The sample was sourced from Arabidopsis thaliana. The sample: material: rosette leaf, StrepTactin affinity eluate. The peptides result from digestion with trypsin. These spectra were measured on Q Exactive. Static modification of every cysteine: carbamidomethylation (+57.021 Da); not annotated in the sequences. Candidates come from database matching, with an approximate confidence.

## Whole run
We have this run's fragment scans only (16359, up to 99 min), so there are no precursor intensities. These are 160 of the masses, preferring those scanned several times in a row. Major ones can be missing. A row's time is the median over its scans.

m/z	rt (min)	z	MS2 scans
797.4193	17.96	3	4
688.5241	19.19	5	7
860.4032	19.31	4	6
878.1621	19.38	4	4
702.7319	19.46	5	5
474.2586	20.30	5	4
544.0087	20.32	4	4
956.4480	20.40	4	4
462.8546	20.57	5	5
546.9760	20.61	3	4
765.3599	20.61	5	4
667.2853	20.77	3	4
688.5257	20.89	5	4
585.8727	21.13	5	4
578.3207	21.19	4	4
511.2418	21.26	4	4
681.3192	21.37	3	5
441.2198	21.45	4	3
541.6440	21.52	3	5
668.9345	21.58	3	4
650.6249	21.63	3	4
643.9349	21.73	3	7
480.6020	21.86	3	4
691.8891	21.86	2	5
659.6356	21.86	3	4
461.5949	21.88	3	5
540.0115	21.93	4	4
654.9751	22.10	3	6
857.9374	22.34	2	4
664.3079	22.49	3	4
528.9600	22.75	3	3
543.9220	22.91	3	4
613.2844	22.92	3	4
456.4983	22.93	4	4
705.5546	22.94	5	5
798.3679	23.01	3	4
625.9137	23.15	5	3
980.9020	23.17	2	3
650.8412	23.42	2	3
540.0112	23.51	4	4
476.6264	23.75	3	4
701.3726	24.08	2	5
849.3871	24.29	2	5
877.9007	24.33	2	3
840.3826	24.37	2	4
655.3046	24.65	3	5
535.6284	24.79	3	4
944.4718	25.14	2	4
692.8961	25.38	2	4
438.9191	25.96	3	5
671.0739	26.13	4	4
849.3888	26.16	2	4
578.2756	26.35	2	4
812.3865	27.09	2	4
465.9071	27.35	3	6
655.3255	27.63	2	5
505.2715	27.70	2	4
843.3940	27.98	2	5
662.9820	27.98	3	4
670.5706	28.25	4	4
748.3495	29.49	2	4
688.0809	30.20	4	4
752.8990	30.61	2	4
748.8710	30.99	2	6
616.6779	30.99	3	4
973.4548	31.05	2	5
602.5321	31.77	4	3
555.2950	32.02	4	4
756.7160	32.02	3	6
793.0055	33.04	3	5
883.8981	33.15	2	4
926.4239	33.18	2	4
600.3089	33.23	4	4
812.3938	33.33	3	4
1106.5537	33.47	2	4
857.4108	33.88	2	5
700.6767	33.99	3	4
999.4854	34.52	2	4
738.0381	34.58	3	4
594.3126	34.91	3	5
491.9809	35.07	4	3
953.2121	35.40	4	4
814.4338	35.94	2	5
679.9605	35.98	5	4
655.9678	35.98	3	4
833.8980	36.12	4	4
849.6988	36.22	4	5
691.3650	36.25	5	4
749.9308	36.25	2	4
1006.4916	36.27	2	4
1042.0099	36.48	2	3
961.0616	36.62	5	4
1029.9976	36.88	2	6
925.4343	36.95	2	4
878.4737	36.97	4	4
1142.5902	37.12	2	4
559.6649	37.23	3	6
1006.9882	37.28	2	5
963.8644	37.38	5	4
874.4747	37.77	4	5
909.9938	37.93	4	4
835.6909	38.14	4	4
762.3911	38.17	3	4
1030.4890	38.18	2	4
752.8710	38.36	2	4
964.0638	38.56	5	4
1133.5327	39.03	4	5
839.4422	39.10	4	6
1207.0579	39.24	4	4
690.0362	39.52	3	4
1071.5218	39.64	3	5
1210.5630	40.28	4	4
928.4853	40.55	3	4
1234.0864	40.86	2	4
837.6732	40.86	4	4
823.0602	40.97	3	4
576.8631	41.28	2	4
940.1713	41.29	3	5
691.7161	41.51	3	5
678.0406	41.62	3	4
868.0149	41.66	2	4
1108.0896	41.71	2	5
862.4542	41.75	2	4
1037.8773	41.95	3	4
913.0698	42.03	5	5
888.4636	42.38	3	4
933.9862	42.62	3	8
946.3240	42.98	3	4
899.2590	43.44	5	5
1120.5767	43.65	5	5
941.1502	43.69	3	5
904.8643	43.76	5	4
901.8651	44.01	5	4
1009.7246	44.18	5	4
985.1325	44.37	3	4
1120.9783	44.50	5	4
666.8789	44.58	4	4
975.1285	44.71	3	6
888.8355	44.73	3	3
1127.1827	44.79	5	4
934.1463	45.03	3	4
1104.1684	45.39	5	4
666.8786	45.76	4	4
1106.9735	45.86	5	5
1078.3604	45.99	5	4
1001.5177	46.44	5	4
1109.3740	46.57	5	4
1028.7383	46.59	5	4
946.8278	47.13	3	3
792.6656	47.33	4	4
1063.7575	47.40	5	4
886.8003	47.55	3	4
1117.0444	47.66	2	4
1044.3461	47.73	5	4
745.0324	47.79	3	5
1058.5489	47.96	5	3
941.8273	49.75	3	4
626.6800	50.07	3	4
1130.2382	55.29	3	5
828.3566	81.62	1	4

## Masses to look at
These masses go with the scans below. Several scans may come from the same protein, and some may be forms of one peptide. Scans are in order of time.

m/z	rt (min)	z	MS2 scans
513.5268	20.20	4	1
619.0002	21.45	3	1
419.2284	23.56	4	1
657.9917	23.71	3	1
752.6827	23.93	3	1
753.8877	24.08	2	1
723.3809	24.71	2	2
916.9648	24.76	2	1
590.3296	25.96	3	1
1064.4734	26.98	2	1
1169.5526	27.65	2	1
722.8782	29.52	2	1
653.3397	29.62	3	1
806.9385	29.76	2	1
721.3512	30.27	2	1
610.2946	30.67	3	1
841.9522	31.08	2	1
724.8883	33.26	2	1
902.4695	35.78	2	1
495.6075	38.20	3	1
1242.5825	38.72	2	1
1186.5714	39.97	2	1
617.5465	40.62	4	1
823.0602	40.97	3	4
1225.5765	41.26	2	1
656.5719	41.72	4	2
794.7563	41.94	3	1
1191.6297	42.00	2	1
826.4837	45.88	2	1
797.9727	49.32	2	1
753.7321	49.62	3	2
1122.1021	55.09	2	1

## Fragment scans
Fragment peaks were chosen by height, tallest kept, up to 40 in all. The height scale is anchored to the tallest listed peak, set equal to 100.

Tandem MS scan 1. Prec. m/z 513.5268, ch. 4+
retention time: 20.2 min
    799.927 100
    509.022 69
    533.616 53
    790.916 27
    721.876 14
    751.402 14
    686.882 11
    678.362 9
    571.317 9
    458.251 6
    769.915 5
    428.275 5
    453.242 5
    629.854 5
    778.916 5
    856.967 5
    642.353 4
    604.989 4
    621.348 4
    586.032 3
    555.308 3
Peptide candidates:
  HTTLPENYVRPISDRPR 90%
What each peak is: y13^2 at 799.927, precursor-H2O^4 at 509.022, y13^3 at 533.616, y13-H2O^2 at 790.916, y12^2 at 751.402, y11^2 at 686.882, y11-NH3^2 at 678.362, y14^3 at 571.317, y11^3 at 458.251, y3 at 428.275, b4 at 453.242, y10^2 at 629.854, y15^3 at 604.989, y10-NH3^2 at 621.348

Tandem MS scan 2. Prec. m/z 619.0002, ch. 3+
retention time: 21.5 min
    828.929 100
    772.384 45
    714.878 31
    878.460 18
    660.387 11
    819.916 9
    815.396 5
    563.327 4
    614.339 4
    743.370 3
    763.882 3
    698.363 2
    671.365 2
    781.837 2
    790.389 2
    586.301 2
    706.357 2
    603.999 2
Peptide candidates:
  VVIDSNTGRSKGYGFVR 90%
What each peak is: y15^2 at 828.929, y14^2 at 772.384, y13^2 at 714.878, y16^2 at 878.460, y15-H2O^2 at 819.916, y11^2 at 614.339, y14-NH3^2 at 763.882, y6 at 698.363, y12^2 at 671.365, y13-NH3^2 at 706.357

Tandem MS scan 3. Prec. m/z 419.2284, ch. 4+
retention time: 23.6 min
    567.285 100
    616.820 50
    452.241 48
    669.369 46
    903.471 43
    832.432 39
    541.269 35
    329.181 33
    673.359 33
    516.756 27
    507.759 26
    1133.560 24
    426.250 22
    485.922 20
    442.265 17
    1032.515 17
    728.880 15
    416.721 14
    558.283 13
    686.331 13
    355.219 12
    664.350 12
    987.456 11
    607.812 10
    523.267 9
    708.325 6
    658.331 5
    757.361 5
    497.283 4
Peptide candidates:
  LSQLVTEAYKDAHAK 99%
What each peak is: y10^2 at 567.285, y11^2 at 616.820, y8^2 at 452.241, y6 at 669.369, y8 at 903.471, y7 at 832.432, y5 at 541.269, b3 at 329.181, y12^2 at 673.359, y9^2 at 516.756, y9-H2O^2 at 507.759, y10 at 1133.560, y4 at 426.250, b4 at 442.265, y9 at 1032.515, b13^2 at 728.880, y7^2 at 416.721, y10-H2O^2 at 558.283, y12-H2O^2 at 664.350, y11-H2O^2 at 607.812, y5-H2O at 523.267

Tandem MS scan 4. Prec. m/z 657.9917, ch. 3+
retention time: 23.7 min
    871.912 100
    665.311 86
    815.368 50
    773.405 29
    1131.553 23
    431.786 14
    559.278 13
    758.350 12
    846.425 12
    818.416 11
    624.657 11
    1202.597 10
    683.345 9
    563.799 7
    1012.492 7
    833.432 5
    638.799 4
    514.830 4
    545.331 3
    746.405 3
Peptide candidates:
  TKLNADPDREFYSYPR 90%
What each peak is: y14^2 at 871.912, y10^2 at 665.311, y13^2 at 815.368, y8^2 at 559.278, y12^2 at 758.350

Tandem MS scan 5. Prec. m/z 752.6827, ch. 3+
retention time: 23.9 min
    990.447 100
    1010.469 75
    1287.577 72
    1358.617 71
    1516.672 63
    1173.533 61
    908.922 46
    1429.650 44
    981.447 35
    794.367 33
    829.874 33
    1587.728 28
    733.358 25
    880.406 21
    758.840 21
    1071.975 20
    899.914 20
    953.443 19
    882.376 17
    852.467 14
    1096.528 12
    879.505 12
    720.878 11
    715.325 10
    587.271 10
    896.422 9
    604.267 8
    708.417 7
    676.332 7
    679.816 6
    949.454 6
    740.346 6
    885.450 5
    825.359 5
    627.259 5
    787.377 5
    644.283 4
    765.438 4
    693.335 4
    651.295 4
Peptide candidates:
  IYYGTAASAANYGGYGGNSDRK 99%
What each peak is: y20^2 at 990.447, y10 at 1010.469, y12 at 1287.577, y13 at 1358.617, y15 at 1516.672, y11 at 1173.533, y19^2 at 908.922, y14 at 1429.650, y20-H2O^2 at 981.447, y16^2 at 794.367, y17^2 at 829.874, y16 at 1587.728, y7 at 733.358, y18^2 at 880.406, y15^2 at 758.840, y21^2 at 1071.975, y19-H2O^2 at 899.914, y9 at 953.443, y14^2 at 715.325, y11^2 at 587.271, y8 at 896.422, y6 at 676.332, y13^2 at 679.816, y12^2 at 644.283

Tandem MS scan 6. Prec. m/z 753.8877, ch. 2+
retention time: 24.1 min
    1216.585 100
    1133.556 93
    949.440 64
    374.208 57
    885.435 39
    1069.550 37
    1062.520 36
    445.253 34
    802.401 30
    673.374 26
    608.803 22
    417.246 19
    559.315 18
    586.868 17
Peptide candidates:
  LIM(+15.99)AIM(+15.99)ENQNLGK 99%
What each peak is: y11-CH4SO at 1216.585, y10 at 1133.556, y8 at 949.440, b3 at 374.208, y8-CH4SO at 885.435, y9 at 1062.520, b4 at 445.253, y7 at 802.401, y5 at 559.315

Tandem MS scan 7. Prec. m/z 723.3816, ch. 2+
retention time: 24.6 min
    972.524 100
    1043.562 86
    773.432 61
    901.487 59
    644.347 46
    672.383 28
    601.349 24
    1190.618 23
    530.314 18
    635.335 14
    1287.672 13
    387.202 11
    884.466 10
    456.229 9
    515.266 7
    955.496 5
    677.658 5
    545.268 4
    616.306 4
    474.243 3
Peptide candidates:
  GTPFAAQTAAGNAIR 99%
What each peak is: y10 at 972.524, y11 at 1043.562, y8 at 773.432, y9 at 901.487, y13^2 at 644.347, y7 at 672.383, y6 at 601.349, y12 at 1190.618, y5 at 530.314, y13-H2O^2 at 635.335, y13 at 1287.672, internal-PFAA at 387.202, y9-NH3 at 884.466, b5-H2O at 456.229, internal-PFAAQ at 515.266, y10-NH3 at 955.496, b6 at 545.268, b5 at 474.243

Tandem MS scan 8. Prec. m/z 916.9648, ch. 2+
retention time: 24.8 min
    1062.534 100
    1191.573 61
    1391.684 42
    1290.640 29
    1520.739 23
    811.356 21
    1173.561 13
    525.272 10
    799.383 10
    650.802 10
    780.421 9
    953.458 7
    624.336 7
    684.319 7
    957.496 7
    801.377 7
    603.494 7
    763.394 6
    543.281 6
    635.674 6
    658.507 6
Peptide candidates:
  AAAVETVEPTTDSSIVDK 90%
What each peak is: y10 at 1062.534, y11 at 1191.573, y13 at 1391.684, y12 at 1290.640, y14 at 1520.739, y11-H2O at 1173.561, b6-H2O at 525.272, b7-H2O at 624.336, y7 at 763.394, b6 at 543.281

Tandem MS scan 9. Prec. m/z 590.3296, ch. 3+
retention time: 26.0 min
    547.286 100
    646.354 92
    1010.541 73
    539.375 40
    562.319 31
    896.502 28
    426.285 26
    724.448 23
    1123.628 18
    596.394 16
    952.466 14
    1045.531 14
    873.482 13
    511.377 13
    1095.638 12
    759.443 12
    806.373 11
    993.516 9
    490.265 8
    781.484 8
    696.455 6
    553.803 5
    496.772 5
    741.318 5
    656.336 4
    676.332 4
Peptide candidates:
  RAVVIGQGDNLVGEVSR 99%
What each peak is: y5 at 547.286, y6 at 646.354, b10 at 1010.541, b5 at 539.375, b11^2 at 562.319, b9 at 896.502, b4 at 426.285, b7 at 724.448, b11 at 1123.628, b6 at 596.394, y10 at 1045.531, y8 at 873.482, a5 at 511.377, a11 at 1095.638, y7 at 759.443, b10-NH3 at 993.516, y4 at 490.265, b8 at 781.484, a7 at 696.455, b11-NH3^2 at 553.803, b10-H2O^2 at 496.772

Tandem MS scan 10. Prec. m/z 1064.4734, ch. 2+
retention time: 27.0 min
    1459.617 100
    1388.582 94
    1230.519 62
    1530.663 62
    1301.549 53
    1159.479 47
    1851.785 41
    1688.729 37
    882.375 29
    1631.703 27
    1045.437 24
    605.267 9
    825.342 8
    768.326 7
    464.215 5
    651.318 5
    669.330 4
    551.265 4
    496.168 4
Against scan 5, this peptide measures about 128.09 Da lighter. Shifted by that mass: that scan's y7 to 605.267 (y6 here), y8 to 768.326 (y7 here), y9 to 825.342 (y8 here), y10 to 882.375 (y9 here), y11 to 1045.437 (y10 here).
Peptide candidates:
  IYYGTAASAANYGGYGGNSDR 99%
What each peak is: y15 at 1459.617, y14 at 1388.582, y12 at 1230.519, y16 at 1530.663, y13 at 1301.549, y11 at 1159.479, y19 at 1851.785, y18 at 1688.729, y9 at 882.375, y17 at 1631.703, y10 at 1045.437, y6 at 605.267, y8 at 825.342, y7 at 768.326, b6-H2O at 651.318, b6 at 669.330

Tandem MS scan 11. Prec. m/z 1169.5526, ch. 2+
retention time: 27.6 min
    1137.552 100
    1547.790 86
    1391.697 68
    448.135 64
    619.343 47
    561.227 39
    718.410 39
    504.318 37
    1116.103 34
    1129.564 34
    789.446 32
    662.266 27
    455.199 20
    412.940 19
Peptide candidates:
  (+42.01)-M(+15.99)EEITEGVNNM(+15.99)NLAVDTQKK 90%
What each peak is: precursor-CH4SO^2 at 1137.552, y14 at 1547.790, y12 at 1391.697, b3 at 448.135, y5 at 619.343, b4 at 561.227, y6 at 718.410, y4 at 504.318, y7 at 789.446, b5 at 662.266

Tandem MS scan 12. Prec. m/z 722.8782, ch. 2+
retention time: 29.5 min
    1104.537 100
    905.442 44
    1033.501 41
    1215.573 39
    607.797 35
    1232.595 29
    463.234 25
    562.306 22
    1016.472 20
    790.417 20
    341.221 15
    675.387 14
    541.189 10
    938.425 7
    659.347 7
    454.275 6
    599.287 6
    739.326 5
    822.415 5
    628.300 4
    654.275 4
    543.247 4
Peptide candidates:
  VLQAQDDIVNAMK 99%
What each peak is: y10 at 1104.537, y8 at 905.442, y9 at 1033.501, y11-NH3 at 1215.573, y11-H2O^2 at 607.797, y11 at 1232.595, y4 at 463.234, y5 at 562.306, y9-NH3 at 1016.472, y7 at 790.417, b3 at 341.221, y6 at 675.387

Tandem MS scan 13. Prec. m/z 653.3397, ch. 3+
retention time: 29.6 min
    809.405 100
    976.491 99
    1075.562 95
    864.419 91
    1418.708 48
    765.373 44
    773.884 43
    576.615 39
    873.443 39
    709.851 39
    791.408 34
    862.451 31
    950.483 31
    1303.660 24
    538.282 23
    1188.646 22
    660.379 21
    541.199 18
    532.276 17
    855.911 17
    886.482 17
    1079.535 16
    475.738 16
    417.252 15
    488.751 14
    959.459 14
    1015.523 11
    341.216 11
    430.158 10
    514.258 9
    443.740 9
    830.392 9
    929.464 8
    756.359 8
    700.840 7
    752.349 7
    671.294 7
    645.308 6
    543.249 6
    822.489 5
Compared with scan 12, the neutral mass is about 513.26 Da heavier. The peaks in common include that scan's b3. Shifted by that mass: scan 12's y4 to 976.491 (y9 here), y5 to 1075.562 (y10 here), y6 to 1188.646 (y11 here), y7 to 1303.660 (y12 here), y8 to 1418.708 (y13 here).
Peptide candidates:
  VLQAQDDIVNAMKDQAAK 99%
What each peak is: y15^2 at 809.405, y9 at 976.491, y10 at 1075.562, y16-H2O^2 at 864.419, y13 at 1418.708, y14-NH3^2 at 765.373, y14^2 at 773.884, y16^2 at 873.443, y13^2 at 709.851, y7 at 791.408, y8 at 862.451, y12 at 1303.660, y10^2 at 538.282, y11 at 1188.646, y6 at 660.379, y5 at 532.276, b10-NH3 at 1079.535, y4 at 417.252, y9^2 at 488.751, y9-NH3 at 959.459, b3 at 341.216, internal-AQDD at 430.158, y5-H2O at 514.258, y13-H2O^2 at 700.840, b7-H2O at 752.349

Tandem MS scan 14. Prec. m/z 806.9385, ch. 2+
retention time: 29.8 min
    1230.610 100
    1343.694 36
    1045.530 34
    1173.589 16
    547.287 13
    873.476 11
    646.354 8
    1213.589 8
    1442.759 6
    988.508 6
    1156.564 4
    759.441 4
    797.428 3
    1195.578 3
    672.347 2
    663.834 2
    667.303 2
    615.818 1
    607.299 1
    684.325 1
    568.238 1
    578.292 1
Compared with scan 9, the neutral mass is about 156.10 Da lighter. Shared peaks include that scan's y5, y6, y7, y8 and y10.
Peptide candidates:
  AVVIGQGDNLVGEVSR 99%
What each peak is: y12 at 1230.610, y13 at 1343.694, y10 at 1045.530, y11 at 1173.589, y5 at 547.287, y8 at 873.476, y6 at 646.354, y12-NH3 at 1213.589, y14 at 1442.759, y9 at 988.508, y11-NH3 at 1156.564, y7 at 759.441, y13^2 at 672.347, y13-NH3^2 at 663.834, y12-NH3^2 at 607.299, y11-H2O^2 at 578.292

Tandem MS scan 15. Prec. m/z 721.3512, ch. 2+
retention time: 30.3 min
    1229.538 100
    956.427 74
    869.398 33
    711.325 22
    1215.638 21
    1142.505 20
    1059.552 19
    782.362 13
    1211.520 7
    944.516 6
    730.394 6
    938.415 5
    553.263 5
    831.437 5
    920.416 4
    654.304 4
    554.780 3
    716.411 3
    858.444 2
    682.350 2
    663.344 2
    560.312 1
Peptide candidates:
  VISWSSAGTCGFR(+14.02) 85%
What each peak is: y11 at 1229.538, y9 at 956.427, y8 at 869.398, y6 at 711.325, y10 at 1142.505, y7 at 782.362, y11-H2O at 1211.520, y9-H2O at 938.415, y5 at 654.304

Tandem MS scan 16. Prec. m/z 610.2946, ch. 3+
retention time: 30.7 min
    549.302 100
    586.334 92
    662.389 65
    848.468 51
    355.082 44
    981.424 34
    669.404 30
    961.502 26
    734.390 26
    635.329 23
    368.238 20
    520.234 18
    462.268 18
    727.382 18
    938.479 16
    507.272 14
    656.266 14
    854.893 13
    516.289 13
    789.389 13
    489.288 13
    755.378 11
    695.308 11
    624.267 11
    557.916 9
Peptide candidates:
  SKGM(+15.99)GDFGGQWLSSVTR 90%
What each peak is: y5 at 549.302, y6 at 662.389, y7 at 848.468, b10 at 981.424, y4 at 462.268

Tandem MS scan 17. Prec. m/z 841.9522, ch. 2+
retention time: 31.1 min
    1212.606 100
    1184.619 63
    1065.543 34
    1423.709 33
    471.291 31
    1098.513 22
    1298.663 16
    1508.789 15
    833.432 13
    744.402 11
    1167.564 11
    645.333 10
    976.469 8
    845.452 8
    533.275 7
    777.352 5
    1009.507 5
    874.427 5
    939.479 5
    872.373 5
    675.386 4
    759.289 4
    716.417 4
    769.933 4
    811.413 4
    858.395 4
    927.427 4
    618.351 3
Peptide candidates:
  RVEPYVTYGFPNLK 99%
What each peak is: b10 at 1212.606, y10-NH3 at 1184.619, b9 at 1065.543, b12 at 1423.709, y4 at 471.291, y11 at 1298.663, y13-H2O at 1508.789, precursor-NH3^2 at 833.432, b6 at 744.402, b5 at 645.333, b7 at 845.452, b9^2 at 533.275, y8 at 939.479, y6 at 675.386, y5 at 618.351

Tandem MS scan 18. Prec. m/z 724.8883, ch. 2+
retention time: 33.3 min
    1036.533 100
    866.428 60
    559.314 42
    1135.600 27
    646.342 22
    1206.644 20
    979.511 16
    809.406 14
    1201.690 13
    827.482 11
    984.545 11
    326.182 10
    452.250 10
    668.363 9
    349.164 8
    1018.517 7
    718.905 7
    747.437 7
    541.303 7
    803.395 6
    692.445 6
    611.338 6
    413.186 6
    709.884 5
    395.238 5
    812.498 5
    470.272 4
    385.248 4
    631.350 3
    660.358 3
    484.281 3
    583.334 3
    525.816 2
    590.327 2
Peptide candidates:
  ELAVGLGYSPLDSK 99%
What each peak is: y10 at 1036.533, y8 at 866.428, y5 at 559.314, y11 at 1135.600, y6 at 646.342, y12 at 1206.644, y9 at 979.511, y7 at 809.406, b5-H2O at 452.250, y10-H2O at 1018.517, y5-H2O at 541.303

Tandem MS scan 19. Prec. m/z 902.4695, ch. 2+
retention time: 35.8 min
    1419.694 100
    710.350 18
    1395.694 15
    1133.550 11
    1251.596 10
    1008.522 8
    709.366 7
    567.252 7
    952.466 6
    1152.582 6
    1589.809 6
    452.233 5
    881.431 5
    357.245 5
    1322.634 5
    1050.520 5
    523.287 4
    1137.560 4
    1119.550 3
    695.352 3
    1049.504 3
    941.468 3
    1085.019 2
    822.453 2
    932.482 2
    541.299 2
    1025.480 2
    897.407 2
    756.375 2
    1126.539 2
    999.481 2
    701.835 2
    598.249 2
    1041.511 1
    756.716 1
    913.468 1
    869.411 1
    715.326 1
Peptide candidates:
  ITAVPANEGEIWGATFK 99%
What each peak is: y13 at 1419.694, y13^2 at 710.350, y11 at 1251.596, y9 at 1008.522, y6 at 709.366, y15 at 1589.809, y12 at 1322.634, y5 at 523.287, y10 at 1137.560, y10-H2O at 1119.550, y7 at 822.453, y13-NH3^2 at 701.835, internal-PANEGE at 598.249

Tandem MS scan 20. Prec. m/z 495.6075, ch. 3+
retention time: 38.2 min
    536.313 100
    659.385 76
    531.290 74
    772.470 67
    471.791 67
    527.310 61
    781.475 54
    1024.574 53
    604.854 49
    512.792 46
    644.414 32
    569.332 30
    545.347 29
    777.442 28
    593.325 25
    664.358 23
Peptide candidates:
  FEALGWHVIWVK 99%
What each peak is: y6 at 781.475, y8 at 1024.574, y10^2 at 604.854, y8^2 at 512.792, y5 at 644.414, y9^2 at 569.332, y4 at 545.347

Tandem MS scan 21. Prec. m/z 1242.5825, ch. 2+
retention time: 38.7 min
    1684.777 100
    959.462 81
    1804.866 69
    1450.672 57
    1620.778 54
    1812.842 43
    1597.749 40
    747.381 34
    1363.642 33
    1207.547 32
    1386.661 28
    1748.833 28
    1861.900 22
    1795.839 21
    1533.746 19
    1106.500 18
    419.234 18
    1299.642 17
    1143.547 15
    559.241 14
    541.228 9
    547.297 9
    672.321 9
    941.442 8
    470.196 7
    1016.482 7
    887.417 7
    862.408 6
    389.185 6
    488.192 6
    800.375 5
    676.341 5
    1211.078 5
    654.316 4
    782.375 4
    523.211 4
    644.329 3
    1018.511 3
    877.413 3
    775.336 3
Peptide candidates:
  SAAEEALQSFSGVTM(+15.99)PN(+0.98)AEQPFR 90%
What each peak is: y15 at 1684.777, y8 at 959.462, y13 at 1450.672, y15-CH4SO at 1620.778, y16 at 1812.842, y14 at 1597.749, y6 at 747.381, y12 at 1363.642, y10 at 1207.547, y16-CH4SO at 1748.833, y14-CH4SO at 1533.746, y9 at 1106.500, y3 at 419.234, y12-CH4SO at 1299.642, y10-CH4SO at 1143.547, b6 at 559.241, b6-H2O at 541.228, y4 at 547.297, b7 at 672.321, y8-H2O at 941.442, b5-H2O at 470.196, b10-H2O at 1016.482, b9 at 887.417, y7 at 862.408, b5 at 488.192, b8 at 800.375, y5 at 676.341, b7-H2O at 654.316, b8-H2O at 782.375, a7 at 644.329

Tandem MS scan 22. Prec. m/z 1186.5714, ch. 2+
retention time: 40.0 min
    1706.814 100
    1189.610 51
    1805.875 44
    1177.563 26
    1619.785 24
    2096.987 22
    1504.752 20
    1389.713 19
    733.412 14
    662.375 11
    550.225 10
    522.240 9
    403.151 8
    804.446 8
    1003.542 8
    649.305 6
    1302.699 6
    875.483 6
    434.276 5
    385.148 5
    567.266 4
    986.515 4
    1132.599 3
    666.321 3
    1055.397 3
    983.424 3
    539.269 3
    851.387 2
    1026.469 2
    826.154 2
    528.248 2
Peptide candidates:
  QFSGFVSDDSIGEQAAALDSSLK 99%
What each peak is: y17 at 1706.814, y12 at 1189.610, y18 at 1805.875, precursor-H2O^2 at 1177.563, y16 at 1619.785, y21 at 2096.987, y15 at 1504.752, y14 at 1389.713, y7 at 733.412, y6 at 662.375, b5-NH3 at 550.225, y8 at 804.446, y10 at 1003.542, b6-NH3 at 649.305, y13 at 1302.699, y9 at 875.483, b5 at 567.266, y10-NH3 at 986.515, y11 at 1132.599, b6 at 666.321, b9 at 983.424

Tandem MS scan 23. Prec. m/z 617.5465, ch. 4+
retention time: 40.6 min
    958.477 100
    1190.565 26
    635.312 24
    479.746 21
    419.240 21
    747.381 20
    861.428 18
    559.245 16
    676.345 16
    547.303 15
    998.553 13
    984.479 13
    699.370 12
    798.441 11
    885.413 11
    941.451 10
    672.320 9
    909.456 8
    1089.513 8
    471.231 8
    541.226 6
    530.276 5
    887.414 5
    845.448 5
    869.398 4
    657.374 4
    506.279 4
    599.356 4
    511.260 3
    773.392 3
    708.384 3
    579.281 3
Compared with scan 21, the neutral mass is about 16.99 Da lighter. The peaks in common include that scan's b6, b7, b9, y3, y4, y5 and y6. Shifted by that mass: that scan's y9 to 1089.513, y10 to 1190.565.
Peptide candidates:
  SAAEEALQSFSGVTMPNAEQPFR 99%
What each peak is: y8 at 958.477, y10 at 1190.565, y8^2 at 479.746, y3 at 419.240, y6 at 747.381, y7 at 861.428, b6 at 559.245, y5 at 676.345, y4 at 547.303, y8-NH3 at 941.451, b7 at 672.320, y9 at 1089.513, y8-NH3^2 at 471.231, b6-H2O at 541.226, y4-NH3 at 530.276, b9 at 887.414, b9-H2O at 869.398

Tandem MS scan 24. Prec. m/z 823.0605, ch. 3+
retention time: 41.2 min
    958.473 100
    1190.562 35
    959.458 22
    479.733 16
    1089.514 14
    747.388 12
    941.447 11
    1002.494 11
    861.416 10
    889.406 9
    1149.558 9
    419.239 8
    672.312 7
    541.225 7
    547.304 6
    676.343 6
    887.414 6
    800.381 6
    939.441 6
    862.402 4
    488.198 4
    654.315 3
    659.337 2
The same neutral mass as scan 23, in a different charge state. Recurring here: that scan's y4, y5, y6, y7, y8, y8^2, y9 and y10.
Peptide candidates:
  SAAEEALQSFSGVTMPNAEQPFR 99%
What each peak is: y8 at 958.473, y10 at 1190.562, y8^2 at 479.733, y9 at 1089.514, y6 at 747.388, y8-NH3 at 941.447, y7 at 861.416, y16-H2O^2 at 889.406, y3 at 419.239, b7 at 672.312, b6-H2O at 541.225, y4 at 547.304, y5 at 676.343, b9 at 887.414, b8 at 800.381, b5 at 488.198, b7-H2O at 654.315

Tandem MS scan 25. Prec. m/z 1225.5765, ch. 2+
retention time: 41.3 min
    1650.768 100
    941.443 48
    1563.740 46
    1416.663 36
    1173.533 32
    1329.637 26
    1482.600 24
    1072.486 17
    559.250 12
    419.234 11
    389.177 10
Peptide candidates:
  SAAEEALQSFSGVTMPN(-17.03)AEQPFR 35%
What each peak is: y15 at 1650.768, y8 at 941.443, y14 at 1563.740, y13 at 1416.663, y10 at 1173.533, y12 at 1329.637, y9 at 1072.486, y3 at 419.234

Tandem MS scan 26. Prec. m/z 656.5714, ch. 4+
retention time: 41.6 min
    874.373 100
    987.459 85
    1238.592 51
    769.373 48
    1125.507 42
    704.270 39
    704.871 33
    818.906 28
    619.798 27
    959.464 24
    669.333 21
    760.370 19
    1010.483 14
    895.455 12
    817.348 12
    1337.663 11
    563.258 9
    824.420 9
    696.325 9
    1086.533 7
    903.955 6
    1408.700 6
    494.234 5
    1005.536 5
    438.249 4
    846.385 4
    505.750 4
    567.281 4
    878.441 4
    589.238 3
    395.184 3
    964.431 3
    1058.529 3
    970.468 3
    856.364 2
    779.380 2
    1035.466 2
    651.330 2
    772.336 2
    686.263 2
Peptide candidates:
  CR(+14.02)EEDLGLVEAVLDDAKEEYAGK 45%
  CRE(+14.02)EDLGLVEAVLDDAKEEYAGK 20%
  CREE(+14.02)DLGLVEAVLDDAKEEYAGK 20%
Same sequence; the site is what is uncertain.
What each peak is, taking the likeliest candidate: b7 at 874.373, b8 at 987.459, y11 at 1238.592, y14^2 at 769.373, y10 at 1125.507, b5 at 704.270, y15^2 at 818.906, y11^2 at 619.798, a8 at 959.464, y12^2 at 669.333, y14-H2O^2 at 760.370, y9 at 1010.483, y8 at 895.455, b6 at 817.348, y12 at 1337.663, y10^2 at 563.258, y7 at 824.420, y6 at 696.325, b9 at 1086.533, y17^2 at 903.955, y13 at 1408.700, b8^2 at 494.234, a7 at 846.385, y9^2 at 505.750, y5 at 567.281, y8-NH3 at 878.441, b4 at 589.238, a9 at 1058.529, b7-H2O at 856.364, b5-H2O at 686.263

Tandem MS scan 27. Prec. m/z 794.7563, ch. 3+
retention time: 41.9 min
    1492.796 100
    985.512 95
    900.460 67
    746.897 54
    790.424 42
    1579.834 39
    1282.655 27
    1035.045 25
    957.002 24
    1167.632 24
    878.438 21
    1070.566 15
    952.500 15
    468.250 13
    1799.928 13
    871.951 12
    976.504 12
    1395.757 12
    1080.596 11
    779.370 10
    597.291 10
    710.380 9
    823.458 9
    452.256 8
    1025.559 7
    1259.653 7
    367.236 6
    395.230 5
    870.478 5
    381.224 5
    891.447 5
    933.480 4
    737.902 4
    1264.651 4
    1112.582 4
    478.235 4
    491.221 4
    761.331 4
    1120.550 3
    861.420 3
Compared with scan 18, the neutral mass is about 933.49 Da heavier. Moved by the same mass: that scan's y5 to 1492.796 (y13 here), y6 to 1579.834 (y14 here), y8 to 1799.928 (y16 here).
Peptide candidates:
  ELAVGLGYSPLDSKELLESFSK 99%
What each peak is: y13 at 1492.796, y18^2 at 985.512, y16^2 at 900.460, y13^2 at 746.897, y14^2 at 790.424, y14 at 1579.834, y11 at 1282.655, y19^2 at 1035.045, y17^2 at 957.002, y10 at 1167.632, y20^2 at 1070.566, y8 at 952.500, y4 at 468.250, y16 at 1799.928, y15^2 at 871.951, y18-H2O^2 at 976.504, y12 at 1395.757, y9 at 1080.596, y5 at 597.291, y6 at 710.380, y7 at 823.458, b5-H2O at 452.256, b4-H2O at 395.230, y16-H2O^2 at 891.447, y13-H2O^2 at 737.902, y11-H2O at 1264.651

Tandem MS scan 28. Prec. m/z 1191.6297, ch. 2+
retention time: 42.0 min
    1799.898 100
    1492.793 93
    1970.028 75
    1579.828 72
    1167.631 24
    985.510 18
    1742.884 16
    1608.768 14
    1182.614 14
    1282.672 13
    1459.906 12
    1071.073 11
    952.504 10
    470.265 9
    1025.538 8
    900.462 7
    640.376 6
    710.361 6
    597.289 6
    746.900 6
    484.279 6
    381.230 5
Same neutral mass as scan 27, in a different charge state and at about the same time. Recurring here: scan 27's y10, y11, y13, y13^2, y14, y16, y16^2 and y18^2.
Peptide candidates:
  ELAVGLGYSPLDSKELLESFSK 99%
What each peak is: y16 at 1799.898, y13 at 1492.793, y18 at 1970.028, y14 at 1579.828, y10 at 1167.631, y18^2 at 985.510, y15 at 1742.884, precursor-H2O^2 at 1182.614, y11 at 1282.672, y8 at 952.504, b5 at 470.265, y16^2 at 900.462, b7 at 640.376, y6 at 710.361, y5 at 597.289, y13^2 at 746.900

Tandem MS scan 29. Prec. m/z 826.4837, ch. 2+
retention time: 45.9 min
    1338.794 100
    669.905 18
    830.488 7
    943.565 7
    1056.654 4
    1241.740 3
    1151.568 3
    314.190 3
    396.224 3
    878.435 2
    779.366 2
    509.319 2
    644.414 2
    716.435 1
Peptide candidates:
  (+42.01)-ATVPGQLIWEIVKR 90%
What each peak is: y11 at 1338.794, y11^2 at 669.905, y6 at 830.488, y7 at 943.565, y8 at 1056.654, y10 at 1241.740, internal-PGQL at 396.224, y5 at 644.414

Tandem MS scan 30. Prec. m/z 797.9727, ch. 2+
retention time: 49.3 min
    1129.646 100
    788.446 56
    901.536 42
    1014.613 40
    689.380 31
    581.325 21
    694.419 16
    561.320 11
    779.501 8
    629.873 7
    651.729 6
Peptide candidates:
  (-17.03)-QLLKDLIVQCLLR 99%
What each peak is: y9 at 1129.646, y6 at 788.446, y7 at 901.536, y8 at 1014.613, y5 at 689.380, b5 at 581.325, b6 at 694.419, y4 at 561.320

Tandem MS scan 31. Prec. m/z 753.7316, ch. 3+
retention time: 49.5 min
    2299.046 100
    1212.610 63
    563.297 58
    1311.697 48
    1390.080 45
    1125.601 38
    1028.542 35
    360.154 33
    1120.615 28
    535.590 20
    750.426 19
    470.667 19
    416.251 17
Peptide candidates:
  (+42.01)-M(+15.99)LGIFSGAIVSPPEELVAAGSR 60%
What each peak is: y12 at 1212.610, y11^2 at 563.297, y13 at 1311.697, y11 at 1125.601, y10 at 1028.542, b3 at 360.154

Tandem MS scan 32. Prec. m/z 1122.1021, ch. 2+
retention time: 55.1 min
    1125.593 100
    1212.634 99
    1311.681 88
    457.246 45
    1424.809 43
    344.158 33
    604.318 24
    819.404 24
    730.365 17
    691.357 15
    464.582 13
Peptide candidates:
  (+42.01)-MLGIFSGAIVSPPEELVAAGSR 90%
What each peak is: y11 at 1125.593, y12 at 1212.634, y13 at 1311.681, b4 at 457.246, b3 at 344.158, b5 at 604.318, b8 at 819.404, b7-H2O at 730.365, b6 at 691.357

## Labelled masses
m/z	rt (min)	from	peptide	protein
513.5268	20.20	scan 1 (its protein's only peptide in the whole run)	HTTLPENYVRPISDRPR	DMR6 (rests on one peptide)
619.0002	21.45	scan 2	VVIDSNTGRSKGYGFVR	RBP47A (or a close relative)
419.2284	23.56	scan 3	LSQLVTEAYKDAHAK	STIC2
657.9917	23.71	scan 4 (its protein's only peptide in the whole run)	TKLNADPDREFYSYPR	At3g01660 (Q9SS89) (rests on one peptide)
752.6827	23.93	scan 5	IYYGTAASAANYGGYGGNSDRK	At3g63540
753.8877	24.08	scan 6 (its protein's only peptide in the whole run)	LIM(+15.99)AIM(+15.99)ENQNLGK	GIF2 (rests on one peptide)
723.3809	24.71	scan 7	GTPFAAQTAAGNAIR	rps11
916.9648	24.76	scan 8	AAAVETVEPTTDSSIVDK	TKL-1
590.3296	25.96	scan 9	RAVVIGQGDNLVGEVSR	NAD(P)-binding domain-containing protein (A0A654FUJ6)
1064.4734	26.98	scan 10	IYYGTAASAANYGGYGGNSDR	At3g63540
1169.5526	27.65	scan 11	(+42.01)-M(+15.99)EEITEGVNNM(+15.99)NLAVDTQKK	IRP5
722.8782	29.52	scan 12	VLQAQDDIVNAMK	VHA-E1 (or a close relative)
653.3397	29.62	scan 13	VLQAQDDIVNAMKDQAAK	VHA-E1
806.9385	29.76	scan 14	AVVIGQGDNLVGEVSR	NAD(P)-binding domain-containing protein (A0A654FUJ6)
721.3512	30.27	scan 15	VISWSSAGTCGFR(+14.02)	rps11
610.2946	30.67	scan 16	SKGM(+15.99)GDFGGQWLSSVTR	ndhM
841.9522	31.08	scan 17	RVEPYVTYGFPNLK	RPL7B
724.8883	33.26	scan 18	ELAVGLGYSPLDSK	SKL2
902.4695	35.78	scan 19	ITAVPANEGEIWGATFK	hypothetical protein (A0A178UAU4)
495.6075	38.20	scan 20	FEALGWHVIWVK	TKL-1 (or a close relative)
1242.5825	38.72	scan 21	SAAEEALQSFSGVTM(+15.99)PN(+0.98)AEQPFR	RBP47A
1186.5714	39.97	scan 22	QFSGFVSDDSIGEQAAALDSSLK	hypothetical protein (A0A178W6J0)
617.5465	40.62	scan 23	SAAEEALQSFSGVTMPNAEQPFR	RBP47A
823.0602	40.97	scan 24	SAAEEALQSFSGVTMPNAEQPFR	RBP47A
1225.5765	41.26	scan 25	SAAEEALQSFSGVTMPN(-17.03)AEQPFR (only a guess)	RBP47A, if the peptide is right
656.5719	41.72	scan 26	CR(+14.02)EEDLGLVEAVLDDAKEEYAGK (site uncertain)	VHA-E1
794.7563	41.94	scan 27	ELAVGLGYSPLDSKELLESFSK	SKL2
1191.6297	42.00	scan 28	ELAVGLGYSPLDSKELLESFSK	SKL2
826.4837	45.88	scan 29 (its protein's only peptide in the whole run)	(+42.01)-ATVPGQLIWEIVKR	RPL28C (rests on one peptide)
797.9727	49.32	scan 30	(-17.03)-QLLKDLIVQCLLR	VHA-E1
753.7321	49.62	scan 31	(+42.01)-M(+15.99)LGIFSGAIVSPPEELVAAGSR (uncertain)	hypothetical protein (A0A178UAU4), if the peptide is right
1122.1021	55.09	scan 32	(+42.01)-MLGIFSGAIVSPPEELVAAGSR	hypothetical protein (A0A178UAU4)

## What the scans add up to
- Scans 2, 21, 23 and 24: 2 peptides of Polyadenylate-binding protein RBP47A (RBP47A, F4I3B3). These scans cover residues 171-193 and 245-261 of its 445 residues. 1 of the peptides could also come from a close relative. Scan 25 may belong here too.
- Scans 5 and 10: 2 peptides of Thylakoid lumenal 19 kDa protein, chloroplastic (At3g63540, P82658). These scans cover residues 60-81 of its 229 residues.
- Scans 7 and 15: 2 peptides of Small ribosomal subunit protein uS11c (rps11, P56802). These scans cover residues 50-62 and 67-81 of its 138 residues.
- Scans 8 and 20: 2 peptides of Transketolase-1, chloroplastic (TKL-1, Q8RWV0). These scans cover residues 66-83 and 283-294 of its 741 residues. 1 of the peptides could also come from a close relative.
- Scans 9 and 14: 2 peptides of NAD(P)-binding domain-containing protein (At4g31530, A0A654FUJ6). These scans cover residues 260-276 of its 324 residues.
- Scans 12, 13, 26 and 30: 4 peptides of V-type proton ATPase subunit E1 (VHA-E1, Q39258). These scans cover residues 81-98, 112-124 and 134-156 of its 230 residues. 1 of the peptides could also come from a close relative.
- Scans 18, 27 and 28: 2 peptides of Probable inactive shikimate kinase like 2, chloroplastic (SKL2, O82290). These scans cover residues 204-225 of its 387 residues.
- Scans 19 and 32: 2 peptides of hypothetical protein (At5g19140, A0A178UAU4). These scans cover residues 1-22 and 209-225 of its 234 residues. Scan 31 may belong here too.